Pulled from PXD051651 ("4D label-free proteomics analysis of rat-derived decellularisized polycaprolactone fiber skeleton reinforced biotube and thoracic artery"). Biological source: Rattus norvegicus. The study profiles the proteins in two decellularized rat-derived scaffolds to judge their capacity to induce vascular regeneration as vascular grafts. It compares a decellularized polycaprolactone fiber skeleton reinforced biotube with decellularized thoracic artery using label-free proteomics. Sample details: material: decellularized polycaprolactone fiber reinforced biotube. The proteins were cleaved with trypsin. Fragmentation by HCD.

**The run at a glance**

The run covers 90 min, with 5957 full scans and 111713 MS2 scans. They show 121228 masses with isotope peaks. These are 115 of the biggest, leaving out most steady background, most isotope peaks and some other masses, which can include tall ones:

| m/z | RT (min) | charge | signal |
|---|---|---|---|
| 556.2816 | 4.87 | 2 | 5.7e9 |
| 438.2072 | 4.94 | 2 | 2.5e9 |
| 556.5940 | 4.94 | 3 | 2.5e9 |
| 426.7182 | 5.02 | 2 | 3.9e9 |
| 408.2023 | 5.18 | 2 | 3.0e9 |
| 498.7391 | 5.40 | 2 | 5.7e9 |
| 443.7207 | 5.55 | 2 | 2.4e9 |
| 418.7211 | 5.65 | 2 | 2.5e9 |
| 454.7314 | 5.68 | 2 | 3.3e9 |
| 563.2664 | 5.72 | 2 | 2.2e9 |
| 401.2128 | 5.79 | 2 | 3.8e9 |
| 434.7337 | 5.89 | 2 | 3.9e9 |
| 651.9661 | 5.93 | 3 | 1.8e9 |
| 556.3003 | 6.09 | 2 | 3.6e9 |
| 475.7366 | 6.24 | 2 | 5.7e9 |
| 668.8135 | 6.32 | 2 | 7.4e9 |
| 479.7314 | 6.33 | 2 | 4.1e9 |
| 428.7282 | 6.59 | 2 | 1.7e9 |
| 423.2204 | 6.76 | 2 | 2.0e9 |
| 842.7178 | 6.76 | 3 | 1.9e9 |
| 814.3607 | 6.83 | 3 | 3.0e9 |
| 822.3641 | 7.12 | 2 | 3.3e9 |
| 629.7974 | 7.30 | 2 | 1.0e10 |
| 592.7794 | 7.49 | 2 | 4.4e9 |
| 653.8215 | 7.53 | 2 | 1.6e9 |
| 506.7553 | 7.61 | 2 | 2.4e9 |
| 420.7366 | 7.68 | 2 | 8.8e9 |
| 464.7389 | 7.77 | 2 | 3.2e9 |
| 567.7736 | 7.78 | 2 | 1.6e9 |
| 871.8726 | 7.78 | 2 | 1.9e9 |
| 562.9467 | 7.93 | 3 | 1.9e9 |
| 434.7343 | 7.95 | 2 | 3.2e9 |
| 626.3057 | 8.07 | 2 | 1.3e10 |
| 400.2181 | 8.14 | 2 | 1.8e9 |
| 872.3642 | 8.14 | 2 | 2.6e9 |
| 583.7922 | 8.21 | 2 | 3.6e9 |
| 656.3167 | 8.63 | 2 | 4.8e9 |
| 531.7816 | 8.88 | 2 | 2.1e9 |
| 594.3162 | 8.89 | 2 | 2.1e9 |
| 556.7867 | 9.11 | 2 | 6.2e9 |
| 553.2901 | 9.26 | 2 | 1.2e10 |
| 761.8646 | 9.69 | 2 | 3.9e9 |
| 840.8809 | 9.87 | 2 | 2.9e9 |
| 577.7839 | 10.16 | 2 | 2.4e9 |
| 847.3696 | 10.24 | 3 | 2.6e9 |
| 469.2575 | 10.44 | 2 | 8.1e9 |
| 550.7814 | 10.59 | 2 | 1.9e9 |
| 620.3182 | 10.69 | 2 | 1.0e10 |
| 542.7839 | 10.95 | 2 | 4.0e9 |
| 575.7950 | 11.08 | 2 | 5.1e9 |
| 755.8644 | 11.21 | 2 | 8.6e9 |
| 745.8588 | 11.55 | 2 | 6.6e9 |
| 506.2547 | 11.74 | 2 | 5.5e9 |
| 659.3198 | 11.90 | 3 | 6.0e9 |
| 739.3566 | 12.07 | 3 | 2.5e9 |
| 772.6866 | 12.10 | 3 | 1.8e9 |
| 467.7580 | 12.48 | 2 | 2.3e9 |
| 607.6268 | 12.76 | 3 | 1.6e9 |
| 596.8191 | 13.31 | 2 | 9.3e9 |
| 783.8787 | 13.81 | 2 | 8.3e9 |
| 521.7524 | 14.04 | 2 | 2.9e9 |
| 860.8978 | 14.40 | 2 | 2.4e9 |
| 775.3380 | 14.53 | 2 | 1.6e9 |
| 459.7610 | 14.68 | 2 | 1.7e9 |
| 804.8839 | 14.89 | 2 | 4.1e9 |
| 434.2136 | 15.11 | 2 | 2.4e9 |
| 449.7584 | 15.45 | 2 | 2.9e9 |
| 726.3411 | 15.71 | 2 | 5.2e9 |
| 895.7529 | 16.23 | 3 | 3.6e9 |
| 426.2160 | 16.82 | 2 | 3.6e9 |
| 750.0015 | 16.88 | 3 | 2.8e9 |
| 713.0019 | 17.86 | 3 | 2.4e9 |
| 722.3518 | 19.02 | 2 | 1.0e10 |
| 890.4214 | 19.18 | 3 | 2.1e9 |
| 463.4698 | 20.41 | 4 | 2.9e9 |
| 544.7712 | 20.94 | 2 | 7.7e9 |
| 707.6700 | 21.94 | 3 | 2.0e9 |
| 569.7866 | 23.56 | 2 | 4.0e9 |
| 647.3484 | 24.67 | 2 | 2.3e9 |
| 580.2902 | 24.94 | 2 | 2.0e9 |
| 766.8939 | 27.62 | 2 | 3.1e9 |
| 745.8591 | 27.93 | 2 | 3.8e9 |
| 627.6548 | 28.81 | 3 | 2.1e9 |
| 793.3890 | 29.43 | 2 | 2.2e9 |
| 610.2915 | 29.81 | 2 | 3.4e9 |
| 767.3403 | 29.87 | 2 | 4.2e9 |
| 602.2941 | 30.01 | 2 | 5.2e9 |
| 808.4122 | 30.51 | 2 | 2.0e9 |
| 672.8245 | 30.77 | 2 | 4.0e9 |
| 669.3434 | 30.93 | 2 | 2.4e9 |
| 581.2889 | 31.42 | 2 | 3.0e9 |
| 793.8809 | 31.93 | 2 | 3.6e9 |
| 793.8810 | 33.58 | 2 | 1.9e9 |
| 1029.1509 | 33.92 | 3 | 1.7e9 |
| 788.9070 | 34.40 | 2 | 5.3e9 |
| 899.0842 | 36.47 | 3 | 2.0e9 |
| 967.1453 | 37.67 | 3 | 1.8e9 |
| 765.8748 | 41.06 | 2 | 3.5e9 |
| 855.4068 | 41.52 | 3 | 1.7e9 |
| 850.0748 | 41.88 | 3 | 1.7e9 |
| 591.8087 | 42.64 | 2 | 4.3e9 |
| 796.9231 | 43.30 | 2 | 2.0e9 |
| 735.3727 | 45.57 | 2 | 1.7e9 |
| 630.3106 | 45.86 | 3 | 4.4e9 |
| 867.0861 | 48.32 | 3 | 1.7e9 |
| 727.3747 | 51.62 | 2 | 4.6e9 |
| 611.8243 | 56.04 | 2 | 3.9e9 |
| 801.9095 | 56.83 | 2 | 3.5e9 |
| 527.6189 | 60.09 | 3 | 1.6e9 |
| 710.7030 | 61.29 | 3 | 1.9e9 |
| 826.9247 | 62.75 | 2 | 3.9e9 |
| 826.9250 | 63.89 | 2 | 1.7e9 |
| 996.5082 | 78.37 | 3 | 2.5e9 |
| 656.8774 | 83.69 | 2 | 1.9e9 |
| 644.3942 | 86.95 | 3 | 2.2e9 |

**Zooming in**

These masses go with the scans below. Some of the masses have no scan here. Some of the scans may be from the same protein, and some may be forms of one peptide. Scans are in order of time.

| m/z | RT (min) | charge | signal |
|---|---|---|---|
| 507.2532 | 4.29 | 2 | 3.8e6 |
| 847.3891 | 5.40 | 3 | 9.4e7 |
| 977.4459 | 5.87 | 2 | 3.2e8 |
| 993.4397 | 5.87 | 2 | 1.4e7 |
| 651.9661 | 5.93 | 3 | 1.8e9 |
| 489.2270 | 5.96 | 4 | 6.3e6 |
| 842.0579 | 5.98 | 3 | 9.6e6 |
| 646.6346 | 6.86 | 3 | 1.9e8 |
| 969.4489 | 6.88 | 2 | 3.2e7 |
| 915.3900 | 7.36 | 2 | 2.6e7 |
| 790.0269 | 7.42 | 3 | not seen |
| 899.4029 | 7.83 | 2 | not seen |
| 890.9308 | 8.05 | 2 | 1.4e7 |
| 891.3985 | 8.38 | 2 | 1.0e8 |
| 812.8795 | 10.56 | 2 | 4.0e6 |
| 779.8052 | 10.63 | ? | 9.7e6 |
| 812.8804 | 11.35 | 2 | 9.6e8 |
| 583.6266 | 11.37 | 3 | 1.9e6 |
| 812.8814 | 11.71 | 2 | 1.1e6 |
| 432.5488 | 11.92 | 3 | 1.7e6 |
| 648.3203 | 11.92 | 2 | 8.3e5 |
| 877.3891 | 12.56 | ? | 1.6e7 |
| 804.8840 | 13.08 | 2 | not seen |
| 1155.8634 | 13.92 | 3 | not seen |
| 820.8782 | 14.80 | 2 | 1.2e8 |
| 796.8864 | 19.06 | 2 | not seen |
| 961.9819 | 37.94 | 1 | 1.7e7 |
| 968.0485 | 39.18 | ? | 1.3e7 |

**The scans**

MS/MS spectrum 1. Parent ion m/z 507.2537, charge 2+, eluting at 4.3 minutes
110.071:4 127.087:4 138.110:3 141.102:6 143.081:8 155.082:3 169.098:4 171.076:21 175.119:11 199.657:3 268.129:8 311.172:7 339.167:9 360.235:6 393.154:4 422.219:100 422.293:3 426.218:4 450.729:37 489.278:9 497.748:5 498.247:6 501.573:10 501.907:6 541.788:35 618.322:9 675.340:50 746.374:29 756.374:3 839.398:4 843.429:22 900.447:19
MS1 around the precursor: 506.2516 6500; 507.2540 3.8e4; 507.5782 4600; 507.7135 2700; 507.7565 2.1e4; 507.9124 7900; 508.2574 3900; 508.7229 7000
Identified fragments: 175.119 y1 +R | 360.235 y3 +GK | 489.278 y4 +E | 618.322 y5 +E | 675.340 y6 +G | 155.082 b2 +PG | 339.167 b4 +PS | 839.398 b9 | 127.087 a2 | 311.172 a4 | 498.247 precursor-H2O++
Peptide: PGPSGEEGKR [0.99]
Source protein: Collagen alpha-2(I) chain (Col1a2, P02466)

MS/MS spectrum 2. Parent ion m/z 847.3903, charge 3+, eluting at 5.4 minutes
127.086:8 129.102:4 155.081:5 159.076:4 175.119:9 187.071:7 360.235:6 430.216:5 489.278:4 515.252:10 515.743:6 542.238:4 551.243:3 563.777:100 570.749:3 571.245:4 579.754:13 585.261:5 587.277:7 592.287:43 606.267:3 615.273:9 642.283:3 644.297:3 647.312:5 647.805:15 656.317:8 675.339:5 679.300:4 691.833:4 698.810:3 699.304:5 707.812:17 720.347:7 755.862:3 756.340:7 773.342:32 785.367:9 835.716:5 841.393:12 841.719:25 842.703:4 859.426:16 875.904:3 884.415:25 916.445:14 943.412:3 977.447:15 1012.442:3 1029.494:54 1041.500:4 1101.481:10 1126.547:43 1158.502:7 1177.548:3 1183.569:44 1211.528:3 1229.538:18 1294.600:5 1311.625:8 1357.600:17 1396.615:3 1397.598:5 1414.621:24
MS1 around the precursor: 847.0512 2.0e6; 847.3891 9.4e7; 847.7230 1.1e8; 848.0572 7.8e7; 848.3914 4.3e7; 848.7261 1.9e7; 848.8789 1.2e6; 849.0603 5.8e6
Relative to scan 1, the neutral mass is about 1526.66 Da heavier. The peaks in common include that scan's y1, y3, y4 and y6.
Identified fragments: 175.119 y1 +R | 360.235 y3 +GK | 489.278 y4 +E | 675.339 y6 +GE | 859.426 y8 +PS | 430.216 y8++ | 916.445 y9 +G | 1029.494 y10 +P[Oxidation] | 515.252 y10++ | 1126.547 y11 +P | 563.777 y11++ | 1183.569 y12 +G | 592.287 y12++ | 1311.625 y13 +Q | 656.317 y13++ | 691.833 y14++ +A | 720.347 y15++ +G | 755.862 y16++ +A | 884.415 y19++ +P[Oxidation]GS | 977.447 y21++ +GE | 1041.500 y22++ +K | 1177.548 y25++ +TGN | 785.367 y25+++ | 187.071 b2 +GE | 587.277 b6 | 644.297 b7 +G | 773.342 b8 +E | 943.412 b10 +P[Oxidation]G | 1101.481 b12 +SA | 551.243 b12++ | 1158.502 b13 +G | 579.754 b13++ | 1229.538 b14 +A | 615.273 b14++ | 1357.600 b15 +Q | 679.300 b15++ | 1414.621 b16 +G | 707.812 b16++ | 756.340 b17++ +P | 1294.600 y13-NH3 | 647.312 y13-H2O++ | 647.805 y13-NH3++ | 875.904 y19-NH3++ | 542.238 b12-H2O++ | 570.749 b13-H2O++ | 571.245 b13-NH3++ | 1211.528 b14-H2O | 606.267 b14-H2O++ | 1396.615 b16-H2O | 1397.598 b16-NH3 | 698.810 b16-H2O++ | 699.304 b16-NH3++ | 159.076 a2 | 841.393 precursor-H2O+++ | 841.719 precursor-NH3+++ | 127.086 internal GP-CO | 155.081 internal GP
Peptide: GETGNKGEP[Oxidation]GSAGAQGPP[Oxidation]GPSGEEGKR [0.75] or another sequence or form [0.25]
Source protein: Collagen alpha-2(I) chain (Col1a2, P02466), if the peptide is right

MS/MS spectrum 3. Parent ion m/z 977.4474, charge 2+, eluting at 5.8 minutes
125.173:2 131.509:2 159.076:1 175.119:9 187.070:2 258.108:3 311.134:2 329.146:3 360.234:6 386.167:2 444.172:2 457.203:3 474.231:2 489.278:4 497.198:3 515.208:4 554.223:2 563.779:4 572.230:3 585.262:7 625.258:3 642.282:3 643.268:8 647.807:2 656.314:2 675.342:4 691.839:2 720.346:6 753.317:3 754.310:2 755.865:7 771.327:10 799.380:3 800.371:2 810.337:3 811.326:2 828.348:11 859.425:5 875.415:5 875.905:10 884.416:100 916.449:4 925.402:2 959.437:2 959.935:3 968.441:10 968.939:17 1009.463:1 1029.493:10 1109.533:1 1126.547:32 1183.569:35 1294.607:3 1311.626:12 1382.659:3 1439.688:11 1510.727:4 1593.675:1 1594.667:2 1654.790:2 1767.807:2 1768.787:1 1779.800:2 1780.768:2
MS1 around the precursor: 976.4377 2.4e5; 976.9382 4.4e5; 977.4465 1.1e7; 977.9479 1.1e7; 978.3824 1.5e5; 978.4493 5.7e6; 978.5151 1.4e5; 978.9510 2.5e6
Compared with scan 1, this peptide measures about 940.39 Da heavier. Shared peaks include scan 1's y1, y3, y4 and y6.
Identified fragments: 175.119 y1 +R | 360.234 y3 +GK | 489.278 y4 +E | 675.342 y6 +GE | 859.425 y8 +PS | 916.449 y9 +G | 1029.493 y10 +P[Oxidation] | 1126.547 y11 +P | 563.779 y11++ | 1183.569 y12 +G | 1311.626 y13 +Q | 656.314 y13++ | 1382.659 y14 +A | 691.839 y14++ | 1439.688 y15 +G | 720.346 y15++ | 1510.727 y16 +A | 755.865 y16++ | 799.380 y17++ +S | 1654.790 y18 +G | 1767.807 y19 +P[Oxidation] | 884.416 y19++ | 187.070 b2 +GE | 444.172 b5 +P[Oxidation]GS | 515.208 b6 +A | 572.230 b7 +G | 643.268 b8 +A | 771.327 b9 +Q | 828.348 b10 +G | 925.402 b11 +P | 1594.667 b18 | 1109.533 y11-NH3 | 1294.607 y13-NH3 | 647.807 y13-NH3++ | 875.415 y19-H2O++ | 875.905 y19-NH3++ | 497.198 b6-H2O | 554.223 b7-H2O | 625.258 b8-H2O | 753.317 b9-H2O | 810.337 b10-H2O | 811.326 b10-NH3 | 159.076 a2 | 968.441 precursor-H2O++ | 968.939 precursor-NH3++ | 258.108 internal P[Oxidation]GS | 329.146 internal P[Oxidation]GSA | 386.167 internal P[Oxidation]GSAG | 457.203 internal P[Oxidation]GSAGA
Peptide: GEP[Oxidation]GSAGAQGPP[Oxidation]GPSGEEGKR [0.90]
Source protein: Collagen alpha-2(I) chain (Col1a2, P02466)

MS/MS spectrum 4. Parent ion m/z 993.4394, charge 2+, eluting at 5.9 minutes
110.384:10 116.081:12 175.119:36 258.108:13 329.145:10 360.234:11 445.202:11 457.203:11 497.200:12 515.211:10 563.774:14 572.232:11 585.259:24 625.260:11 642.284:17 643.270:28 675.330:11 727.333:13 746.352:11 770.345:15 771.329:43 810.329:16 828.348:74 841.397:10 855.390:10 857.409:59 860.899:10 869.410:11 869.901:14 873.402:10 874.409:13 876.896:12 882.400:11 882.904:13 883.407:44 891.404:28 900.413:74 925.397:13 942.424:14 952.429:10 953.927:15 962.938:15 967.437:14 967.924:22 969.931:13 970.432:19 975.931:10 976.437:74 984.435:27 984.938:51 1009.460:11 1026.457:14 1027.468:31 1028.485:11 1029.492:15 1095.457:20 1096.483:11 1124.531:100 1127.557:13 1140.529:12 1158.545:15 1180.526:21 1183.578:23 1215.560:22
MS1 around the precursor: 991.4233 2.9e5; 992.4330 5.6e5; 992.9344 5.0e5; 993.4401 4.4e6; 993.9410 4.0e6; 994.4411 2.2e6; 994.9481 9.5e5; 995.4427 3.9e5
Identified fragments: 175.119 y1 +R | 360.234 y3 +GK | 1158.545 y11 | 1215.560 y12 +G | 900.413 y19++ | 515.211 b6 | 572.232 b7 +G | 643.270 b8 +A | 771.329 b9 +Q | 828.348 b10 +G | 857.409 y8-H2O | 1140.529 y11-H2O | 727.333 y15-H2O++ | 891.404 y19-H2O++ | 497.200 b6-H2O | 625.260 b8-H2O | 810.329 b10-H2O | 984.435 precursor-H2O++ | 984.938 precursor-NH3++ | 258.108 internal P[Oxidation]GS | 329.145 internal P[Oxidation]GSA | 457.203 internal P[Oxidation]GSAGA
Peptide: GEP[Oxidation]GSAGAQGP[Oxidation]P[Oxidation]GP[Oxidation]SGEEGKR [0.35] or another sequence or form [0.65]
Source protein: Collagen alpha-2(I) chain (Col1a2, P02466), if the peptide is right

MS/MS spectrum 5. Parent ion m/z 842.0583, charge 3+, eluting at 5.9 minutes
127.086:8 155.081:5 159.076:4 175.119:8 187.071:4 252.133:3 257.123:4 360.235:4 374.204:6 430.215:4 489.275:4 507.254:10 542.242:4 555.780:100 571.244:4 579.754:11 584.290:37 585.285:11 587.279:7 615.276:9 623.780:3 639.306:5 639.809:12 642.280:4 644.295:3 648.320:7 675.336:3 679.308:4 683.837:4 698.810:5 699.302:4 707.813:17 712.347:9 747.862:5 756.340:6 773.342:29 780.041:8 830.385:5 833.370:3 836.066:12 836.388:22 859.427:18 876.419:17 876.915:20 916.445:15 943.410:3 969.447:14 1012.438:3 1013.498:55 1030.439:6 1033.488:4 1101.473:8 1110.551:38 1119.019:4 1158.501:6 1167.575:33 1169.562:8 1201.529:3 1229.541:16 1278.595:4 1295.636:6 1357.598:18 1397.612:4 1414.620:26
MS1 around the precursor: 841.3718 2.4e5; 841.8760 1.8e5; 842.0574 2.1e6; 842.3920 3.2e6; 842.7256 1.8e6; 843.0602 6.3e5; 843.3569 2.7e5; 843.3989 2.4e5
Compared with scan 3, the neutral mass is about 570.27 Da heavier. Shared peaks include that scan's b2, y1, y3, y4, y6, y8 and y9. Shifted by that mass, divided by the ion's charge: that scan's y19++ to 1169.562 (y25++ here).
Identified fragments: 175.119 y1 +R | 360.235 y3 +GK | 489.275 y4 +E | 675.336 y6 +GE | 859.427 y8 +PS | 430.215 y8++ | 916.445 y9 +G | 1013.498 y10 +P | 507.254 y10++ | 1110.551 y11 +P | 555.780 y11++ | 1167.575 y12 +G | 584.290 y12++ | 1295.636 y13 +Q | 648.320 y13++ | 683.837 y14++ +A | 712.347 y15++ +G | 747.862 y16++ +A | 876.419 y19++ +P[Oxidation]GS | 969.447 y21++ +GE | 1033.488 y22++ +K | 1119.019 y24++ +GN | 1169.562 y25++ +T | 780.041 y25+++ | 187.071 b2 +GE | 587.279 b6 | 644.295 b7 +G | 773.342 b8 +E | 943.410 b10 +P[Oxidation]G | 1030.439 b11 +S | 1101.473 b12 +A | 1158.501 b13 +G | 579.754 b13++ | 1229.541 b14 +A | 615.276 b14++ | 1357.598 b15 +Q | 679.308 b15++ | 1414.620 b16 +G | 707.813 b16++ | 756.340 b17++ +P | 833.370 b19++ +PG | 1278.595 y13-NH3 | 639.306 y13-H2O++ | 639.809 y13-NH3++ | 1012.438 b11-H2O | 542.242 b12-H2O++ | 571.244 b13-NH3++ | 698.810 b16-H2O++ | 699.302 b16-NH3++ | 159.076 a2 | 836.066 precursor-H2O+++ | 836.388 precursor-NH3+++ | 127.086 internal GP-CO | 155.081 internal GP | 252.133 internal GPP | 257.123 internal GAQ | 876.915 y19++ 13C
Peptide: GETGNKGEP[Oxidation]GSAGAQGPPGPSGEEGKR [0.75] or another sequence or form [0.25]
Source protein: Collagen alpha-2(I) chain (Col1a2, P02466), if the peptide is right

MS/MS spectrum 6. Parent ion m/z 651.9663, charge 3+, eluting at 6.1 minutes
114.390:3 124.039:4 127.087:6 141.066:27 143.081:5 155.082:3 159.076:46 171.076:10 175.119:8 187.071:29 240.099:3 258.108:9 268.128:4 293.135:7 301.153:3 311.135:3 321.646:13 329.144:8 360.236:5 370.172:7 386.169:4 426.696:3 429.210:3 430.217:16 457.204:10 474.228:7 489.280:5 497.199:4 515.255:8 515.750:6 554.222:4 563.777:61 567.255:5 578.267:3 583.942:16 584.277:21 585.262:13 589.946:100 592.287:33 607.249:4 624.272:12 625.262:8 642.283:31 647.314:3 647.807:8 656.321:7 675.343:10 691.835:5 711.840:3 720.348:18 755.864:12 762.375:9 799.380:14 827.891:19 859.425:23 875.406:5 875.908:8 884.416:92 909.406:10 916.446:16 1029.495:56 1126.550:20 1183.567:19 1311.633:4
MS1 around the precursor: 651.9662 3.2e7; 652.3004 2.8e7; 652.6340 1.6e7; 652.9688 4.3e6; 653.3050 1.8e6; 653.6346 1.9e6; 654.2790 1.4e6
The same neutral mass as scan 3, in a different charge state and at about the same time. Recurring here: that scan's y12, y13, y13++, y14++, y15++, y16++, y17++ and y19++.
Identified fragments: 175.119 y1 +R | 360.236 y3 +GK | 489.280 y4 +E | 675.343 y6 +GE | 762.375 y7 +S | 859.425 y8 +P | 430.217 y8++ | 916.446 y9 +G | 1029.495 y10 +P[Oxidation] | 515.255 y10++ | 1126.550 y11 +P | 563.777 y11++ | 1183.567 y12 +G | 592.287 y12++ | 1311.633 y13 +Q | 656.321 y13++ | 691.835 y14++ +A | 720.348 y15++ +G | 755.864 y16++ +A | 799.380 y17++ +S | 827.891 y18++ +G | 884.416 y19++ +P[Oxidation] | 589.946 y19+++ | 187.071 b2 +GE | 301.153 y5-NH3++ | 647.314 y13-H2O++ | 647.807 y13-NH3++ | 711.840 y15-NH3++ | 875.406 y19-H2O++ | 875.908 y19-NH3++ | 497.199 b6-H2O | 554.222 b7-H2O | 625.262 b8-H2O | 159.076 a2 | 127.087 internal GP-CO | 143.081 internal P[Oxidation]G-CO | 155.082 internal GP | 171.076 internal P[Oxidation]G | 240.099 internal P[Oxidation]GS-H2O | 258.108 internal P[Oxidation]GS | 268.128 internal GPP[Oxidation] | 329.144 internal P[Oxidation]GSA | 386.169 internal P[Oxidation]GSAG | 457.204 internal P[Oxidation]GSAGA
Peptide: GEP[Oxidation]GSAGAQGPP[Oxidation]GPSGEEGKR [0.90]
Source protein: Collagen alpha-2(I) chain (Col1a2, P02466)

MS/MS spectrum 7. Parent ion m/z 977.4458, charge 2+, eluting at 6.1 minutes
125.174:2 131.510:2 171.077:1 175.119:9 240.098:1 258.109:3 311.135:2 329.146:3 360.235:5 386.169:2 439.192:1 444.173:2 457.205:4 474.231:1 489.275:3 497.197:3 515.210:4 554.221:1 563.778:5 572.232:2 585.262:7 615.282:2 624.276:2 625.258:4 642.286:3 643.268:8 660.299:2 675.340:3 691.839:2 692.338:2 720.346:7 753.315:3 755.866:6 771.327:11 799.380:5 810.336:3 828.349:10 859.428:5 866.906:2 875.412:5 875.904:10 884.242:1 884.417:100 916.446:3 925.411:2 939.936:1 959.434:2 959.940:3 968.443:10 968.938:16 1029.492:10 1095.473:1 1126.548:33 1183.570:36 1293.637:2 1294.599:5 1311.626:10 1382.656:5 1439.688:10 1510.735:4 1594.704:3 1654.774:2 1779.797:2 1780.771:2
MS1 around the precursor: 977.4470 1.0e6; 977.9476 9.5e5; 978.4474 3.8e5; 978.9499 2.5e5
Same neutral mass as scan 6, at another charge and at about the same time. The peaks in common include scan 6's y11++, y12, y13, y14++, y15++, y16++, y17++ and y19++.
Identified fragments: 175.119 y1 +R | 360.235 y3 +GK | 489.275 y4 +E | 675.340 y6 +GE | 859.428 y8 +PS | 916.446 y9 +G | 1029.492 y10 +P[Oxidation] | 1126.548 y11 +P | 563.778 y11++ | 1183.570 y12 +G | 1311.626 y13 +Q | 1382.656 y14 +A | 691.839 y14++ | 1439.688 y15 +G | 720.346 y15++ | 1510.735 y16 +A | 755.866 y16++ | 799.380 y17++ +S | 1654.774 y18 +G | 884.417 y19++ +P[Oxidation] | 444.173 b5 | 515.210 b6 +A | 572.232 b7 +G | 643.268 b8 +A | 771.327 b9 +Q | 828.349 b10 +G | 925.411 b11 +P | 1095.473 b13 +P[Oxidation]G | 1779.797 b20 | 1294.599 y13-NH3 | 875.412 y19-H2O++ | 875.904 y19-NH3++ | 939.936 y20-H2O++ | 497.197 b6-H2O | 554.221 b7-H2O | 625.258 b8-H2O | 753.315 b9-H2O | 810.336 b10-H2O | 968.443 precursor-H2O++ | 968.938 precursor-NH3++ | 171.077 internal P[Oxidation]G | 240.098 internal P[Oxidation]GS-H2O | 258.109 internal P[Oxidation]GS | 329.146 internal P[Oxidation]GSA | 386.169 internal P[Oxidation]GSAG | 457.205 internal P[Oxidation]GSAGA | 692.338 y14++ 13C
Peptide: GEP[Oxidation]GSAGAQGPP[Oxidation]GPSGEEGKR [0.90]
Source protein: Collagen alpha-2(I) chain (Col1a2, P02466)

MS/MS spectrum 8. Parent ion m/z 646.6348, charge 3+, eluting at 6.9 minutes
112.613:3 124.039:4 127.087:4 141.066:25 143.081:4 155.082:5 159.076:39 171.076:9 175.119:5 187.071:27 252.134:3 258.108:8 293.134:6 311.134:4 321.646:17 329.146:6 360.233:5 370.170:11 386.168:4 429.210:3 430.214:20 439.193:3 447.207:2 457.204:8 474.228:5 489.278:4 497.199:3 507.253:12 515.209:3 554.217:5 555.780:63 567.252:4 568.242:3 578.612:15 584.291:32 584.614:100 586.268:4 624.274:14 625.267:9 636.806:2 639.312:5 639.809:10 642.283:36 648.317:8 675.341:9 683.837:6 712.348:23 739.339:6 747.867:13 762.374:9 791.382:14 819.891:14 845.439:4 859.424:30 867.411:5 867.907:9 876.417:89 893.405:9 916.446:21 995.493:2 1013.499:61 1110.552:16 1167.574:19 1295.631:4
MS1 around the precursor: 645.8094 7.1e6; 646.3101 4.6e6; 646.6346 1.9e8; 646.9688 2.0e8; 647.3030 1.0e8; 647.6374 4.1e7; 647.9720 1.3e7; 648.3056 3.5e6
Against scan 7, this peptide measures about 15.99 Da lighter. Shared peaks include scan 7's b6, y1, y3, y4, y6, y8 and y9. Moved by the same mass, divided by the ion's charge: that scan's y10 to 1013.499, y11 to 1110.552, y11++ to 555.780, y12 to 1167.574, y13 to 1295.631.
Identified fragments: 175.119 y1 +R | 360.233 y3 +GK | 489.278 y4 +E | 675.341 y6 +GE | 762.374 y7 +S | 859.424 y8 +P | 430.214 y8++ | 916.446 y9 +G | 1013.499 y10 +P | 507.253 y10++ | 1110.552 y11 +P | 555.780 y11++ | 1167.574 y12 +G | 584.291 y12++ | 1295.631 y13 +Q | 648.317 y13++ | 683.837 y14++ +A | 712.348 y15++ +G | 747.867 y16++ +A | 791.382 y17++ +S | 819.891 y18++ +G | 876.417 y19++ +P[Oxidation] | 584.614 y19+++ | 187.071 b2 +GE | 515.209 b6 | 995.493 y10-H2O | 639.312 y13-H2O++ | 639.809 y13-NH3++ | 867.411 y19-H2O++ | 867.907 y19-NH3++ | 497.199 b6-H2O | 554.217 b7-H2O | 159.076 a2 | 127.087 internal GP-CO | 143.081 internal P[Oxidation]G-CO | 155.082 internal GP | 171.076 internal P[Oxidation]G | 252.134 internal GPP | 258.108 internal P[Oxidation]GS | 329.146 internal P[Oxidation]GSA | 386.168 internal P[Oxidation]GSAG | 457.204 internal P[Oxidation]GSAGA
Peptide: GEP[Oxidation]GSAGAQGPPGPSGEEGKR [0.90]
Source protein: Collagen alpha-2(I) chain (Col1a2, P02466)

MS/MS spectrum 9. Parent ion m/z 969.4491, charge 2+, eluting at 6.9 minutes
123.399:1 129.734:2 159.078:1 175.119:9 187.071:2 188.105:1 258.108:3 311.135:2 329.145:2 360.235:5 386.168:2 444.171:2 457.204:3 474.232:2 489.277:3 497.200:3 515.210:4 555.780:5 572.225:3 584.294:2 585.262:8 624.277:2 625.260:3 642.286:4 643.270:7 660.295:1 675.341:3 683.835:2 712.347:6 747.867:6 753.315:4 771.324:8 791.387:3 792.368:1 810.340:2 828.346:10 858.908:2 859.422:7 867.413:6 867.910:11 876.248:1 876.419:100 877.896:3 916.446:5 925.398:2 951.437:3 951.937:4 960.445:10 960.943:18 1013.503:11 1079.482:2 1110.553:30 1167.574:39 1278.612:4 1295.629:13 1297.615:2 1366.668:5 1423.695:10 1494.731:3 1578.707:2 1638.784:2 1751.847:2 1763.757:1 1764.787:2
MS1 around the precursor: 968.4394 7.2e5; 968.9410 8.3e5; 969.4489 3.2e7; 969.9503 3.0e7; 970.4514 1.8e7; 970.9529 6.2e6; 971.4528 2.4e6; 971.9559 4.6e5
The same neutral mass as scan 8, in a different charge state and at about the same time. The peaks in common include that scan's y12, y12++, y13, y14++, y15++, y16++, y17++ and y19++.
Identified fragments: 175.119 y1 +R | 360.235 y3 +GK | 489.277 y4 +E | 675.341 y6 +GE | 859.422 y8 +PS | 916.446 y9 +G | 1013.503 y10 +P | 1110.553 y11 +P | 555.780 y11++ | 1167.574 y12 +G | 584.294 y12++ | 1295.629 y13 +Q | 1366.668 y14 +A | 683.835 y14++ | 1423.695 y15 +G | 712.347 y15++ | 1494.731 y16 +A | 747.867 y16++ | 791.387 y17++ +S | 1638.784 y18 +G | 1751.847 y19 +P[Oxidation] | 876.419 y19++ | 187.071 b2 +GE | 444.171 b5 +P[Oxidation]GS | 515.210 b6 +A | 572.225 b7 +G | 643.270 b8 +A | 771.324 b9 +Q | 828.346 b10 +G | 925.398 b11 +P | 1079.482 b13 +PG | 1278.612 y13-NH3 | 867.413 y19-H2O++ | 867.910 y19-NH3++ | 497.200 b6-H2O | 625.260 b8-H2O | 753.315 b9-H2O | 810.340 b10-H2O | 159.078 a2 | 960.445 precursor-H2O++ | 960.943 precursor-NH3++ | 258.108 internal P[Oxidation]GS | 329.145 internal P[Oxidation]GSA | 386.168 internal P[Oxidation]GSAG | 457.204 internal P[Oxidation]GSAGA
Peptide: GEP[Oxidation]GSAGAQGPPGPSGEEGKR [0.90]
Source protein: Collagen alpha-2(I) chain (Col1a2, P02466)

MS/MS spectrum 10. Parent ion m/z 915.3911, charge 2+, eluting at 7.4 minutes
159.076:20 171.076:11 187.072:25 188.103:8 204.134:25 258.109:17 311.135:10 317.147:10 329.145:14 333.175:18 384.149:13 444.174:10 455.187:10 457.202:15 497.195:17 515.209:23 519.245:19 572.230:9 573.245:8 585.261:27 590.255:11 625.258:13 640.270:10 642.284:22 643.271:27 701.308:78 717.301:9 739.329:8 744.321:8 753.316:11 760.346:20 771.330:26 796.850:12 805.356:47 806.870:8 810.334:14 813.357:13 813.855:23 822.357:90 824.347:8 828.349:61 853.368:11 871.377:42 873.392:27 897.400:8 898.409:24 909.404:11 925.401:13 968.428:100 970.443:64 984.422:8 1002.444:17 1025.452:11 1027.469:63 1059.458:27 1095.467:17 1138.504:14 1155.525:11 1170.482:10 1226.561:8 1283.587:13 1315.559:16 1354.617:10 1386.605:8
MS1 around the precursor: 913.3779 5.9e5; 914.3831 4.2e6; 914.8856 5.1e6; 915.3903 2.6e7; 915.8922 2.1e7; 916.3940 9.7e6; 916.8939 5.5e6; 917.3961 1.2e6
Against scan 8, this peptide measures about 108.11 Da lighter. Shared peaks include scan 8's b2 and b6. Shifted by that mass, divided by the ion's charge: scan 8's y11 to 1002.444 (y10 here), y12 to 1059.458 (y11 here), y19++ to 822.357 (y18++ here).
Identified fragments: 204.134 y2 +GK | 333.175 y3 +E | 519.245 y5 +GE | 1002.444 y10 | 1059.458 y11 +G | 1315.559 y14 +GAQ | 1386.605 y15 +A | 822.357 y18++ +P[Oxidation]GS | 187.072 b2 +GE | 444.174 b5 +P[Oxidation]GS | 515.209 b6 +A | 572.230 b7 +G | 643.271 b8 +A | 771.330 b9 +Q | 828.349 b10 +G | 701.308 y7-H2O | 871.377 y9-H2O | 984.422 y10-H2O | 1170.482 y12-NH3 | 585.261 y12-H2O++ | 813.357 y18-H2O++ | 813.855 y18-NH3++ | 497.195 b6-H2O | 625.258 b8-H2O | 753.316 b9-H2O | 810.334 b10-H2O | 159.076 a2 | 171.076 internal P[Oxidation]G | 258.109 internal P[Oxidation]GS | 329.145 internal P[Oxidation]GSA | 457.202 internal P[Oxidation]GSAGA
Peptide: GEP[Oxidation]GSAGAQGP[Oxidation]P[Oxidation]GP[Oxidation]SGEEGK [0.70] or another sequence or form [0.30]
Source protein: Collagen alpha-2(I) chain (Col1a2, P02466), if the peptide is right

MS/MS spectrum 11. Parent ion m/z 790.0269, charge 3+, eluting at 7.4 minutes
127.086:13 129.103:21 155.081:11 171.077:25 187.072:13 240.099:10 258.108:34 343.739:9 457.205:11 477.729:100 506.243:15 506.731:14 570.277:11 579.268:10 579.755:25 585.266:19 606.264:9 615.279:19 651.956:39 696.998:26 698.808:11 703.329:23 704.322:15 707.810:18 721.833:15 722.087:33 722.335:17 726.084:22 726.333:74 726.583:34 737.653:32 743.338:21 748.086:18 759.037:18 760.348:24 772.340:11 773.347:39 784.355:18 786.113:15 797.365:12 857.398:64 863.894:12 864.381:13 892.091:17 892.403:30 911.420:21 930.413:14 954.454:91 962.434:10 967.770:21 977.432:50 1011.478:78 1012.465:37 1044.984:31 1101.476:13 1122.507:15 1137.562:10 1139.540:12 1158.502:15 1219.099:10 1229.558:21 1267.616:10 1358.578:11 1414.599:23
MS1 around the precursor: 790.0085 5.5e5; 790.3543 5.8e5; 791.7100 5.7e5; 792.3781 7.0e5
Identified fragments: 606.264 y6 | 703.329 y7 +P | 760.348 y8 +G | 857.398 y9 +P | 954.454 y10 +P | 477.729 y10++ | 1011.478 y11 +G | 506.243 y11++ | 1139.540 y12 +Q | 570.277 y12++ | 1267.616 y14 +GA | 1012.465 y22++ | 187.072 b2 +GE | 773.347 b8 | 1101.476 b12 | 1158.502 b13 +G | 579.755 b13++ | 1229.558 b14 +A | 615.279 b14++ | 1414.599 b16 +QG | 707.810 b16++ | 129.103 y1-H2O | 1122.507 y12-NH3 | 704.322 y16-H2O++ | 698.808 b16-H2O++ | 784.355 precursor-NH3+++ | 127.086 internal GP-CO | 155.081 internal GP | 171.077 internal P[Oxidation]G | 240.099 internal P[Oxidation]GS-H2O | 258.108 internal P[Oxidation]GS | 457.205 internal P[Oxidation]GSAGA
Peptide: GETGNKGEP[Oxidation]GSAGAQGPPGPSGEEGK [0.35] or another sequence or form [0.65]
Source protein: Collagen alpha-2(I) chain (Col1a2, P02466), if the peptide is right

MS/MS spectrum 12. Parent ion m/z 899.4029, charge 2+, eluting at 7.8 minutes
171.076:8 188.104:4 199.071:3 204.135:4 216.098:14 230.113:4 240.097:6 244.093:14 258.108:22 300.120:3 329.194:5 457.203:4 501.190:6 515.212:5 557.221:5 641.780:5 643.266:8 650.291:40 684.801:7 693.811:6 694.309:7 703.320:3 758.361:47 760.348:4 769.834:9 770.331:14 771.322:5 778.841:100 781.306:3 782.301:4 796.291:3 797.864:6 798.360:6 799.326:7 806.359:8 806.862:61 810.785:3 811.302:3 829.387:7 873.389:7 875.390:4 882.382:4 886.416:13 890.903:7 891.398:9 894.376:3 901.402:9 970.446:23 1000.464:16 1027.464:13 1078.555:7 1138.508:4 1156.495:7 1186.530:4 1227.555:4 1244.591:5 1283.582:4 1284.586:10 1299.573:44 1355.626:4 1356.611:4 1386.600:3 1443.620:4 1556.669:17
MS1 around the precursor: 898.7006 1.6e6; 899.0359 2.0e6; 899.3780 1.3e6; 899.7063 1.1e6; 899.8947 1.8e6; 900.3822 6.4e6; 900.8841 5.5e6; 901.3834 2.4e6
Identified fragments: 204.135 y2 +GK | 703.320 y7 | 760.348 y8 +G | 873.389 y9 +P[Oxidation] | 970.446 y10 +P | 1027.464 y11 +G | 1283.582 y14 +GAQ | 806.359 y18++ | 300.120 b3 +GEP[Oxidation] | 515.212 b6 +GSA | 643.266 b8 +GA | 771.322 b9 +Q | 1138.508 y12-NH3 | 797.864 y18-NH3++ | 798.360 y18-NH3++ 13C
Peptide: GEP[Oxidation]GSAGAQGPP[Oxidation]GPSGEEGK [0.35] or another sequence or form [0.65]
Source protein: Collagen alpha-2(I) chain (Col1a2, P02466), if the peptide is right

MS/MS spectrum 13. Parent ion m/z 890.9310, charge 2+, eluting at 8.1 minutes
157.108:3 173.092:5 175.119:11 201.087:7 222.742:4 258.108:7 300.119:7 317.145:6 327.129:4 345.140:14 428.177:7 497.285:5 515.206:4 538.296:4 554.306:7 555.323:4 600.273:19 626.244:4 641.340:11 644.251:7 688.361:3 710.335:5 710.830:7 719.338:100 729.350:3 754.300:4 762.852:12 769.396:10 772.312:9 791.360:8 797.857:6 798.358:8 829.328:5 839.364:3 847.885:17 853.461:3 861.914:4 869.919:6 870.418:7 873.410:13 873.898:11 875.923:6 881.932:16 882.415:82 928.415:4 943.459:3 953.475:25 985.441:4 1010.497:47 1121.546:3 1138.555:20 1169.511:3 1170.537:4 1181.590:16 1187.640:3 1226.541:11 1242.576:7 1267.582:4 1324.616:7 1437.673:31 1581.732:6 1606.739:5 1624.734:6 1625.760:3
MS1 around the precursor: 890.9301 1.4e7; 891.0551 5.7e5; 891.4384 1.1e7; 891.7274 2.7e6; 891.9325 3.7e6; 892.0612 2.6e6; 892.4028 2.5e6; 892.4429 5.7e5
Identified fragments: 175.119 y1 +R | 555.323 y5 | 853.461 y9 | 1181.590 y13 | 1624.734 y18 | 600.273 b6 | 928.415 b10 | 985.441 b11 +G | 1169.511 b13 +P[Oxidation]A | 1226.541 b14 +G | 1606.739 b18 | 157.108 y1-H2O | 538.296 y5-NH3 | 839.364 b9-H2O | 881.932 precursor-H2O++ | 882.415 precursor-NH3++ | 258.108 internal GSP[Oxidation] | 300.119 internal P[Oxidation]GE
Peptide: RGSP[Oxidation]GEP[Oxidation]GSAGP[Oxidation]AGPP[Oxidation]GLR [0.35] or another sequence or form [0.65]
Source protein: Collagen alpha-2(I) chain (Col1a2, P02466), if the peptide is right

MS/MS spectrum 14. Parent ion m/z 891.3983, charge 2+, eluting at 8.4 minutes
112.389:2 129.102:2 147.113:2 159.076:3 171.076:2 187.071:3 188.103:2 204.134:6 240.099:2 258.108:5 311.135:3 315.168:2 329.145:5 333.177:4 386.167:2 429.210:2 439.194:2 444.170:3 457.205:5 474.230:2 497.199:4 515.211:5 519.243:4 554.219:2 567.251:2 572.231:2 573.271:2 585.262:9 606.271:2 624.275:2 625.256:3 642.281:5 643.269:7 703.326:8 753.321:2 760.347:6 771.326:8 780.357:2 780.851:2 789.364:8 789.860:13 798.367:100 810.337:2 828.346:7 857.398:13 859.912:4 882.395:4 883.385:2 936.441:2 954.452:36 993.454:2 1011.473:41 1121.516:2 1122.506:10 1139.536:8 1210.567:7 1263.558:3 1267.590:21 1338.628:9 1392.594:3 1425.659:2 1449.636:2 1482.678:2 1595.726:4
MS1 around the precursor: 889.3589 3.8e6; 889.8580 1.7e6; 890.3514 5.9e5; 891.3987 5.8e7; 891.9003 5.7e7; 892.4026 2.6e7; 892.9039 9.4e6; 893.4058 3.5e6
Compared with scan 8, this peptide measures about 156.10 Da lighter. The peaks in common include that scan's b2 and b6. Moved by the same mass: that scan's y3 to 204.134 (y2 here), y4 to 333.177 (y3 here), y6 to 519.243 (y5 here), y7 to 606.271 (y6 here), y8 to 703.326 (y7 here).
Identified fragments: 147.113 y1 +K | 204.134 y2 +G | 333.177 y3 +E | 519.243 y5 +GE | 606.271 y6 +S | 703.326 y7 +P | 760.347 y8 +G | 857.398 y9 +P | 954.452 y10 +P | 1011.473 y11 +G | 1139.536 y12 +Q | 1210.567 y13 +A | 1267.590 y14 +G | 1338.628 y15 +A | 1425.659 y16 +S | 1482.678 y17 +G | 1595.726 y18 +P[Oxidation] | 798.367 y18++ | 187.071 b2 +GE | 444.170 b5 +P[Oxidation]GS | 515.211 b6 +A | 572.231 b7 +G | 643.269 b8 +A | 771.326 b9 +Q | 828.346 b10 +G | 1263.558 b15 | 129.102 y1-H2O | 315.168 y3-H2O | 936.441 y10-H2O | 993.454 y11-H2O | 1121.516 y12-H2O | 1122.506 y12-NH3 | 789.364 y18-H2O++ | 789.860 y18-NH3++ | 497.199 b6-H2O | 554.219 b7-H2O | 625.256 b8-H2O | 753.321 b9-H2O | 810.337 b10-H2O | 159.076 a2 | 882.395 precursor-H2O++ | 171.076 internal P[Oxidation]G | 240.099 internal P[Oxidation]GS-H2O | 258.108 internal P[Oxidation]GS | 329.145 internal P[Oxidation]GSA | 386.167 internal P[Oxidation]GSAG | 457.205 internal P[Oxidation]GSAGA
Peptide: GEP[Oxidation]GSAGAQGPPGPSGEEGK [0.90]
Source protein: Collagen alpha-2(I) chain (Col1a2, P02466)

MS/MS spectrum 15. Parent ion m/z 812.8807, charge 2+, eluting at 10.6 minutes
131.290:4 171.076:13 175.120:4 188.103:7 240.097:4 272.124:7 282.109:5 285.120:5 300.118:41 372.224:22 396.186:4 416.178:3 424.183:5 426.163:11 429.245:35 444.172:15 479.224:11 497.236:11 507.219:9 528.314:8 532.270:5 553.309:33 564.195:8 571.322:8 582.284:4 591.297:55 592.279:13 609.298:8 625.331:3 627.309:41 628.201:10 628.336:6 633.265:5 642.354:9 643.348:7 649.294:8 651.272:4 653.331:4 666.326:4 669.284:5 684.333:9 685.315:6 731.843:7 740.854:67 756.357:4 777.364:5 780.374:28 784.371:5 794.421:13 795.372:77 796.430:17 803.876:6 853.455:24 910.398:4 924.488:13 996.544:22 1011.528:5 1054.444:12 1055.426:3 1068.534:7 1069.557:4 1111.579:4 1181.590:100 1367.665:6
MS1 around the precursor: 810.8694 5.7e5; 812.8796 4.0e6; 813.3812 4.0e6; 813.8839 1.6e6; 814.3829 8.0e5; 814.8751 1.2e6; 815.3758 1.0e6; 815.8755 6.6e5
Identified fragments: 175.120 y1 +R | 571.322 y5 | 628.336 y6 +G | 796.430 y8 +PA | 853.455 y9 +G | 924.488 y10 +A | 1011.528 y11 +S | 1068.534 y12 +G | 1181.590 y13 +P[Oxidation] | 591.297 y13++ | 1367.665 y15 +GE | 684.333 y15++ | 740.854 y16++ +P[Oxidation] | 784.371 y17++ +S | 444.172 b5 | 1054.444 b13 | 582.284 y13-H2O++ | 731.843 y16-H2O++ | 240.097 b3-H2O | 426.163 b5-H2O | 416.178 a5 | 803.876 precursor-H2O++ | 171.076 internal P[Oxidation]G | 282.109 internal P[Oxidation]GE-H2O | 300.118 internal P[Oxidation]GE
Peptide: GSP[Oxidation]GEP[Oxidation]GSAGPAGP[Oxidation]P[Oxidation]GLR [0.75] or another sequence or form [0.25]
Source protein: Collagen alpha-2(I) chain (Col1a2, P02466), if the peptide is right

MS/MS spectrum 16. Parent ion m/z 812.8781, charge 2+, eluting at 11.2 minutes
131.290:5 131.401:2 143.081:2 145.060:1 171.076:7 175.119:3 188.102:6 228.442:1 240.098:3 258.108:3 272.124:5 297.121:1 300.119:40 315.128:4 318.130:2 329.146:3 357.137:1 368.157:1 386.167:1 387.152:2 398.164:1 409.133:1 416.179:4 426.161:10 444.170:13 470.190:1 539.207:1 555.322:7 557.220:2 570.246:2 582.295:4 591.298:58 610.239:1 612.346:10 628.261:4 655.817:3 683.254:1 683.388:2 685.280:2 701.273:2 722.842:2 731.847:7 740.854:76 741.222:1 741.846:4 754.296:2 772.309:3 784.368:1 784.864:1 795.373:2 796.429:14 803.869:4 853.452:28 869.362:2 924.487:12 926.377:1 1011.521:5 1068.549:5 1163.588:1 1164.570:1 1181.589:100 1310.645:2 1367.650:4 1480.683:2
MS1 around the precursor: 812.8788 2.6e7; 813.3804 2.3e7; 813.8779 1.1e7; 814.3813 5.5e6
Identified fragments: 175.119 y1 +R | 555.322 y5 | 612.346 y6 +G | 683.388 y7 +A | 796.429 y8 +P[Oxidation] | 853.452 y9 +G | 924.487 y10 +A | 1011.521 y11 +S | 1068.549 y12 +G | 1181.589 y13 +P[Oxidation] | 591.298 y13++ | 655.817 y14++ +E | 1367.650 y15 +G | 740.854 y16++ +P[Oxidation] | 784.368 y17++ +S | 145.060 b2 +GS | 258.108 b3 +P[Oxidation] | 315.128 b4 +G | 444.170 b5 +E | 557.220 b6 +P[Oxidation] | 701.273 b8 +GS | 772.309 b9 +A | 1163.588 y13-H2O | 1164.570 y13-NH3 | 582.295 y13-H2O++ | 731.847 y16-H2O++ | 240.098 b3-H2O | 297.121 b4-H2O | 426.161 b5-H2O | 539.207 b6-H2O | 683.254 b8-H2O | 754.296 b9-H2O | 416.179 a5 | 803.869 precursor-H2O++ | 143.081 internal P[Oxidation]G-CO | 171.076 internal P[Oxidation]G | 300.119 internal P[Oxidation]GE | 329.146 internal P[Oxidation]GSA | 357.137 internal GEP[Oxidation]G | 386.167 internal P[Oxidation]GSAG | 387.152 internal SP[Oxidation]GE | 470.190 internal P[Oxidation]GEP[Oxidation]G | 784.864 y17++ 13C
Peptide: GSP[Oxidation]GEP[Oxidation]GSAGP[Oxidation]AGPP[Oxidation]GLR [0.70] or another sequence or form [0.30]
Source protein: Collagen alpha-2(I) chain (Col1a2, P02466), if the peptide is right

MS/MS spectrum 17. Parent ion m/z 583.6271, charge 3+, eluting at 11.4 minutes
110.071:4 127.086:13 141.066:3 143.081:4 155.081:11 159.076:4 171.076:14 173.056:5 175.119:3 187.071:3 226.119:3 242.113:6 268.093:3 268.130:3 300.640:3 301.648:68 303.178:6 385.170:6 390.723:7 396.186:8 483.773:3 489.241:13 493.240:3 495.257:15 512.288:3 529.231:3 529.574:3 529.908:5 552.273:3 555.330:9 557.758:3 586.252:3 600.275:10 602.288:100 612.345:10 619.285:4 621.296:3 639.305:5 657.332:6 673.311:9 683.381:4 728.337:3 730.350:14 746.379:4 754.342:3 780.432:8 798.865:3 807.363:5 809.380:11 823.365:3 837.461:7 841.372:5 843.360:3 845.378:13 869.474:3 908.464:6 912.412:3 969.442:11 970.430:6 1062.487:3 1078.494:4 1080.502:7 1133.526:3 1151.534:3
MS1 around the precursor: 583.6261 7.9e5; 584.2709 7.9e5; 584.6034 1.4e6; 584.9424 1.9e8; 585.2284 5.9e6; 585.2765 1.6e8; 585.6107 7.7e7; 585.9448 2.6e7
Identified fragments: 175.119 y1 +R | 555.330 y5 | 612.345 y6 +G | 683.381 y7 +A | 780.432 y8 +P | 390.723 y8++ | 837.461 y9 +G | 600.275 b6 | 300.640 b6++ | 754.342 b8 +PG | 841.372 b9 +S | 912.412 b10 +A | 969.442 b11 +G | 823.365 b9-H2O
Peptide: RGSP[Oxidation]GEPGSAGPAGPP[Oxidation]GLR [0.65] or another sequence or form [0.35]
Source protein: Collagen alpha-2(I) chain (Col1a2, P02466), if the peptide is right

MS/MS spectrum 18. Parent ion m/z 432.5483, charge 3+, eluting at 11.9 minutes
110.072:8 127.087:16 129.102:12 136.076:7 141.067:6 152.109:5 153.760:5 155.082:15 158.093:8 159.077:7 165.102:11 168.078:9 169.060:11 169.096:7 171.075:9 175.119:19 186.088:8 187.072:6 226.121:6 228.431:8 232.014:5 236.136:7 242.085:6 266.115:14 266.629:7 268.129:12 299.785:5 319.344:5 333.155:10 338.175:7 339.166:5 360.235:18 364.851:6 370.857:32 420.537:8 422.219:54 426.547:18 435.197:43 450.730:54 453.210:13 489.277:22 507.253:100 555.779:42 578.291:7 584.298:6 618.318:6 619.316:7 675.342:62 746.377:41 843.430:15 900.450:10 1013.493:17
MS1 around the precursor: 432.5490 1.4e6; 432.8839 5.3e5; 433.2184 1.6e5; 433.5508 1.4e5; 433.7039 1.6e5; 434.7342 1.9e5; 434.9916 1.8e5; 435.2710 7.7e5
Relative to scan 1, this peptide measures about 282.13 Da heavier. Shared peaks include scan 1's y1, y3, y4, y5 and y6.
Identified fragments: 175.119 y1 +R | 152.109 y2++ +K | 360.235 y3 +G | 489.277 y4 +E | 618.318 y5 +E | 675.342 y6 +G | 338.175 y6++ | 1013.493 y10 | 507.253 y10++ | 555.779 y11++ +P | 370.857 y11+++ | 584.298 y12++ +G | 186.088 b2 +QG | 236.136 y4-H2O++ | 168.078 b2-H2O | 169.060 b2-NH3 | 266.115 b3-NH3 | 158.093 a2 | 426.547 precursor-H2O+++ | 127.087 internal GP-CO | 155.082 internal GP | 159.077 internal GE-CO | 187.072 internal GE | 339.166 internal PGPS
Peptide: QGPPGPSGEEGKR [0.99]
Source protein: Collagen alpha-2(I) chain (Col1a2, P02466)

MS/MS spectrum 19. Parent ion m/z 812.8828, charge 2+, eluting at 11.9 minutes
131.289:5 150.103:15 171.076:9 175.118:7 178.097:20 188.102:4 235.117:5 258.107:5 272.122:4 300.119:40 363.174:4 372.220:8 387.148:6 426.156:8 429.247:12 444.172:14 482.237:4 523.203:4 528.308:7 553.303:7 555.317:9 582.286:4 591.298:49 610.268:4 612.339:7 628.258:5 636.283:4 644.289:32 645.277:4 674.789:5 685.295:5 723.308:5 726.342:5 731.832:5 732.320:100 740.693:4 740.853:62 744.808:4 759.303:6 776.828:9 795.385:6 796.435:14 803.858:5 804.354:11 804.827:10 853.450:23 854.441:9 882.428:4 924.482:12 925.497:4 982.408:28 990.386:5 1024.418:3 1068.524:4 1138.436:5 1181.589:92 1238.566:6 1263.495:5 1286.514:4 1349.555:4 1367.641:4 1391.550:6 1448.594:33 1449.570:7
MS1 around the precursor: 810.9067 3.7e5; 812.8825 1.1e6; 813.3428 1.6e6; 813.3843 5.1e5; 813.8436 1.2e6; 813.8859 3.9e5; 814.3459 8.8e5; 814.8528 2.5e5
Identified fragments: 175.118 y1 +R | 555.317 y5 | 612.339 y6 +G | 796.435 y8 +P[Oxidation]A | 853.450 y9 +G | 924.482 y10 +A | 1068.524 y12 +GS | 1181.589 y13 +P[Oxidation] | 591.298 y13++ | 1367.641 y15 +GE | 740.853 y16++ +P[Oxidation] | 258.107 b3 +GSP[Oxidation] | 444.172 b5 +GE | 582.286 y13-H2O++ | 426.156 b5-H2O | 804.354 precursor-NH3++ | 300.119 internal P[Oxidation]GE | 387.148 internal SP[Oxidation]GE
Peptide: GSP[Oxidation]GEP[Oxidation]GSAGP[Oxidation]AGPP[Oxidation]GLR [0.70] or another sequence or form [0.30]
Source protein: Collagen alpha-2(I) chain (Col1a2, P02466), if the peptide is right

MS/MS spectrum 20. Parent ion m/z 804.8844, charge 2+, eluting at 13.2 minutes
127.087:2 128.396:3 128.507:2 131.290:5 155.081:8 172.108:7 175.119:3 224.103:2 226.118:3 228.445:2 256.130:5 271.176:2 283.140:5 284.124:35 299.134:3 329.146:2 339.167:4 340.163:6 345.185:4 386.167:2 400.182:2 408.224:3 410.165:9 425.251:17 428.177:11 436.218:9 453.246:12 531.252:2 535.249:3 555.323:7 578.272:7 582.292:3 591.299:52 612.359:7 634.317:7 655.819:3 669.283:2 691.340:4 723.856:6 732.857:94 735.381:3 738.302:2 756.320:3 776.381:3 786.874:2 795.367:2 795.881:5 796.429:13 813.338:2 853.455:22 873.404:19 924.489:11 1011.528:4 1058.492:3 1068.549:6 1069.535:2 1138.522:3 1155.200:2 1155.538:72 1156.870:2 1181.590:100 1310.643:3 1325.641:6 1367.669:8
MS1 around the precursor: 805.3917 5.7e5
Identified fragments: 175.119 y1 +R | 555.323 y5 | 612.359 y6 +G | 796.429 y8 +P[Oxidation]A | 853.455 y9 +G | 924.489 y10 +A | 1011.528 y11 +S | 1068.549 y12 +G | 1181.590 y13 +P[Oxidation] | 591.299 y13++ | 1310.643 y14 +E | 655.819 y14++ | 1367.669 y15 +G | 732.857 y16++ +P | 776.381 y17++ +S | 299.134 b4 | 428.177 b5 +E | 756.320 b9 | 813.338 b10 +G | 271.176 y2-NH3 | 582.292 y13-H2O++ | 723.856 y16-H2O++ | 224.103 b3-H2O | 410.165 b5-H2O | 738.302 b9-H2O | 400.182 a5 | 795.881 precursor-H2O++ | 127.087 internal PG-CO | 155.081 internal PG | 226.118 internal AGP | 284.124 internal PGE | 329.146 internal P[Oxidation]GSA | 339.167 internal P[Oxidation]AGP | 386.167 internal P[Oxidation]GSAG
Peptide: GSPGEP[Oxidation]GSAGP[Oxidation]AGPP[Oxidation]GLR [0.65] or GSPGEP[Oxidation]GSAGP[Oxidation]AGP[Oxidation]PGLR [0.10] or another sequence or form [0.25]
The peaks do not settle the modification site.
Source protein: Collagen alpha-2(I) chain (Col1a2, P02466), if the peptide is right

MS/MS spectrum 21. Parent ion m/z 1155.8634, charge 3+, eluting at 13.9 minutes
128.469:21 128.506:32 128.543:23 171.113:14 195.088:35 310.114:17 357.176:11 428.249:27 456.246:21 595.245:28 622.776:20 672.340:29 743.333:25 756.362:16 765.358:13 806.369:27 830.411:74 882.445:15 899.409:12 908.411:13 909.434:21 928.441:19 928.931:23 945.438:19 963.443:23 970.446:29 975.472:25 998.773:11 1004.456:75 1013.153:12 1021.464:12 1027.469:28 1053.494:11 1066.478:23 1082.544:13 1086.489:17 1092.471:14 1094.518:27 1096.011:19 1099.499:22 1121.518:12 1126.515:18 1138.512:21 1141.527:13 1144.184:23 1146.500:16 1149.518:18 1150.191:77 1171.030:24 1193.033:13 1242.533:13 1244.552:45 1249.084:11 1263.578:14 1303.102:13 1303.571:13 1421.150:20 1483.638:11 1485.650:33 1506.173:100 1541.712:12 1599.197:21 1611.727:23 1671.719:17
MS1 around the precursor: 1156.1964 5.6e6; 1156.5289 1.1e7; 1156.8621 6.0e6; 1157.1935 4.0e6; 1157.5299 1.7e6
Identified fragments: 970.446 y10 | 1027.469 y11 +G | 1611.727 y18 | 806.369 y18++ | 899.409 y20++ +GE | 963.443 y21++ +K | 1099.499 y24++ +TGN | 171.113 b2 +GL | 456.246 b5 +VGE | 1082.544 b12 | 1138.512 y12-NH3 | 975.472 b21-H2O++ | 1004.456 b22-NH3++ | 428.249 a5 | 1150.191 precursor-NH3+++
Peptide: GLVGEP[Oxidation]GP[Oxidation]AGSKGETGNKGEP[Oxidation]GSAGAQGPP[Oxidation]GPSGEEGK [0.30] or another sequence or form [0.70]
Source protein: Collagen alpha-2(I) chain (Col1a2, P02466), if the peptide is right

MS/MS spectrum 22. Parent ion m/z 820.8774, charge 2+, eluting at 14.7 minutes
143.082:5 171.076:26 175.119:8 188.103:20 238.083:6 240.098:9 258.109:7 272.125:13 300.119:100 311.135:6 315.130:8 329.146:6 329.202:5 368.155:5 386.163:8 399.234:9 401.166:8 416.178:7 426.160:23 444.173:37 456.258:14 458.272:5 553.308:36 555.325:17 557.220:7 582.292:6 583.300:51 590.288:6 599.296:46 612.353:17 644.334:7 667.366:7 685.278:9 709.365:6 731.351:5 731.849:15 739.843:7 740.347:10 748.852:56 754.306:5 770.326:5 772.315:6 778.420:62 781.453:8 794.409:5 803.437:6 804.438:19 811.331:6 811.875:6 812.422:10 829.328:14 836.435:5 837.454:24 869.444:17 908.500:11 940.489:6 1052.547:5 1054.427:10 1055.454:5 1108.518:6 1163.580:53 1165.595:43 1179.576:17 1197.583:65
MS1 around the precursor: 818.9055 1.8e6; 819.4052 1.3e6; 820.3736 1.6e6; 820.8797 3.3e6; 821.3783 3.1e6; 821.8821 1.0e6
Identified fragments: 175.119 y1 +R | 458.272 y4 +P[Oxidation]GL | 812.422 y8 | 869.444 y9 +G | 940.489 y10 +A | 1197.583 y13 +P[Oxidation]GS | 599.296 y13++ | 748.852 y16++ +P[Oxidation]GE | 258.109 b3 +GSP[Oxidation] | 315.130 b4 +G | 444.173 b5 +E | 557.220 b6 +P[Oxidation] | 772.315 b9 +GSA | 829.328 b10 +G | 1179.576 y13-H2O | 590.288 y13-H2O++ | 739.843 y16-H2O++ | 240.098 b3-H2O | 426.160 b5-H2O | 754.306 b9-H2O | 416.178 a5 | 811.875 precursor-H2O++ | 300.119 internal P[Oxidation]GE | 329.146 internal P[Oxidation]GSA | 740.347 y16-H2O++ 13C
Peptide: GSP[Oxidation]GEP[Oxidation]GSAGP[Oxidation]AGP[Oxidation]P[Oxidation]GLR [0.75] or another sequence or form [0.25]
Source protein: Collagen alpha-2(I) chain (Col1a2, P02466), if the peptide is right

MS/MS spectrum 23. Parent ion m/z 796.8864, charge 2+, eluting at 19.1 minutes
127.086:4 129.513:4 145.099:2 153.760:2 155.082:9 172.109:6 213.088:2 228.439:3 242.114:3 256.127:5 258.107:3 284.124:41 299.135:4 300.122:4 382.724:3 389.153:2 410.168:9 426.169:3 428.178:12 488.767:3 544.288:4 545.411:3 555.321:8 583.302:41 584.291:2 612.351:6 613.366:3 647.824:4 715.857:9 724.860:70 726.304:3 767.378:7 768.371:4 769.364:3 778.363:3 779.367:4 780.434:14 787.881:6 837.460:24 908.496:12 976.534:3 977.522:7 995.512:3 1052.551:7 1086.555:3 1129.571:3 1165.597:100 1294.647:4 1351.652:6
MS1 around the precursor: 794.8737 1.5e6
Identified fragments: 555.321 y5 | 612.351 y6 +G | 780.434 y8 +PA | 837.460 y9 +G | 908.496 y10 +A | 1052.551 y12 +GS | 1165.597 y13 +P[Oxidation] | 583.302 y13++ | 1294.647 y14 +E | 647.824 y14++ | 1351.652 y15 +G | 724.860 y16++ +P | 768.371 y17++ +S | 242.114 b3 +GSP | 299.135 b4 +G | 428.178 b5 +E | 977.522 y11-H2O | 715.857 y16-H2O++ | 410.168 b5-H2O | 787.881 precursor-H2O++ | 127.086 internal PG-CO | 155.082 internal PG | 258.107 internal P[Oxidation]GS | 284.124 internal PGE | 300.122 internal GEP[Oxidation]
Peptide: GSPGEP[Oxidation]GSAGPAGPP[Oxidation]GLR [0.70] or another sequence or form [0.30]
Source protein: Collagen alpha-2(I) chain (Col1a2, P02466), if the peptide is right

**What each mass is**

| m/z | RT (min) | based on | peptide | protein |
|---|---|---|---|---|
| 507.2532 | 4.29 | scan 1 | PGPSGEEGKR | Col1a2 |
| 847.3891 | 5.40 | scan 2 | GETGNKGEP[Oxidation]GSAGAQGPP[Oxidation]GPSGEEGKR (uncertain) | Col1a2, if the peptide is right |
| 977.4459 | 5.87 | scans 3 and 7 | GEP[Oxidation]GSAGAQGPP[Oxidation]GPSGEEGKR | Col1a2 |
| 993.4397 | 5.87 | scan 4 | GEP[Oxidation]GSAGAQGP[Oxidation]P[Oxidation]GP[Oxidation]SGEEGKR (only a guess) | Col1a2, if the peptide is right |
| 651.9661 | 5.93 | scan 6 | GEP[Oxidation]GSAGAQGPP[Oxidation]GPSGEEGKR | Col1a2 |
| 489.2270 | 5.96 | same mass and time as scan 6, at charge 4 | GEP[Oxidation]GSAGAQGPP[Oxidation]GPSGEEGKR | Col1a2 |
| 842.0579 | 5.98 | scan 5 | GETGNKGEP[Oxidation]GSAGAQGPPGPSGEEGKR (uncertain) | Col1a2, if the peptide is right |
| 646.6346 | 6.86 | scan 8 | GEP[Oxidation]GSAGAQGPPGPSGEEGKR | Col1a2 |
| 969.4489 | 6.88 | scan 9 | GEP[Oxidation]GSAGAQGPPGPSGEEGKR | Col1a2 |
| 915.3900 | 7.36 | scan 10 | GEP[Oxidation]GSAGAQGP[Oxidation]P[Oxidation]GP[Oxidation]SGEEGK (uncertain) | Col1a2, if the peptide is right |
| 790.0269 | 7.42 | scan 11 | GETGNKGEP[Oxidation]GSAGAQGPPGPSGEEGK (only a guess) | Col1a2, if the peptide is right |
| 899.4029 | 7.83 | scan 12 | GEP[Oxidation]GSAGAQGPP[Oxidation]GPSGEEGK (only a guess) | Col1a2, if the peptide is right |
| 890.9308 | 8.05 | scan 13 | RGSP[Oxidation]GEP[Oxidation]GSAGP[Oxidation]AGPP[Oxidation]GLR (only a guess) | Col1a2, if the peptide is right |
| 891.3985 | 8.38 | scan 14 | GEP[Oxidation]GSAGAQGPPGPSGEEGK | Col1a2 |
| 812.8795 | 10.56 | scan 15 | GSP[Oxidation]GEP[Oxidation]GSAGPAGP[Oxidation]P[Oxidation]GLR (uncertain) | Col1a2, if the peptide is right |
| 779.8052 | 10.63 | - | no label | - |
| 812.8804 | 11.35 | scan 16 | GSP[Oxidation]GEP[Oxidation]GSAGP[Oxidation]AGPP[Oxidation]GLR (uncertain) | Col1a2, if the peptide is right |
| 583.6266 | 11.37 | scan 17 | RGSP[Oxidation]GEPGSAGPAGPP[Oxidation]GLR (uncertain) | Col1a2, if the peptide is right |
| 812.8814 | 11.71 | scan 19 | GSP[Oxidation]GEP[Oxidation]GSAGP[Oxidation]AGPP[Oxidation]GLR (uncertain) | Col1a2, if the peptide is right |
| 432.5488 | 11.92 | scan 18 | QGPPGPSGEEGKR | Col1a2 |
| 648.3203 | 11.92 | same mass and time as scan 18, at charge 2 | QGPPGPSGEEGKR | Col1a2 |
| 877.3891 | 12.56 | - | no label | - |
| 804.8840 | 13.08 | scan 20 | GSPGEP[Oxidation]GSAGP[Oxidation]AGPP[Oxidation]GLR (uncertain) | Col1a2, if the peptide is right |
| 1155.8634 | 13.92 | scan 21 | GLVGEP[Oxidation]GP[Oxidation]AGSKGETGNKGEP[Oxidation]GSAGAQGPP[Oxidation]GPSGEEGK (only a guess) | Col1a2, if the peptide is right |
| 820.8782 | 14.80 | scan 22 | GSP[Oxidation]GEP[Oxidation]GSAGP[Oxidation]AGP[Oxidation]P[Oxidation]GLR (uncertain) | Col1a2, if the peptide is right |
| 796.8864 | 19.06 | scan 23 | GSPGEP[Oxidation]GSAGPAGPP[Oxidation]GLR (uncertain) | Col1a2, if the peptide is right |
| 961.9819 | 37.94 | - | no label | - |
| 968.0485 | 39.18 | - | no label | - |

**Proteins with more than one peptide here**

- Scans 1, 3, 6, 7, 8, 9, 14 and 18: 4 peptides of Collagen alpha-2(I) chain (Col1a2, P02466). These scans cover residues 367-387 of its 1372 residues. Scans 2, 4, 5, 10, 11, 12, 13, 15, 16, 17, 19, 20, 21, 22 and 23 may belong here too.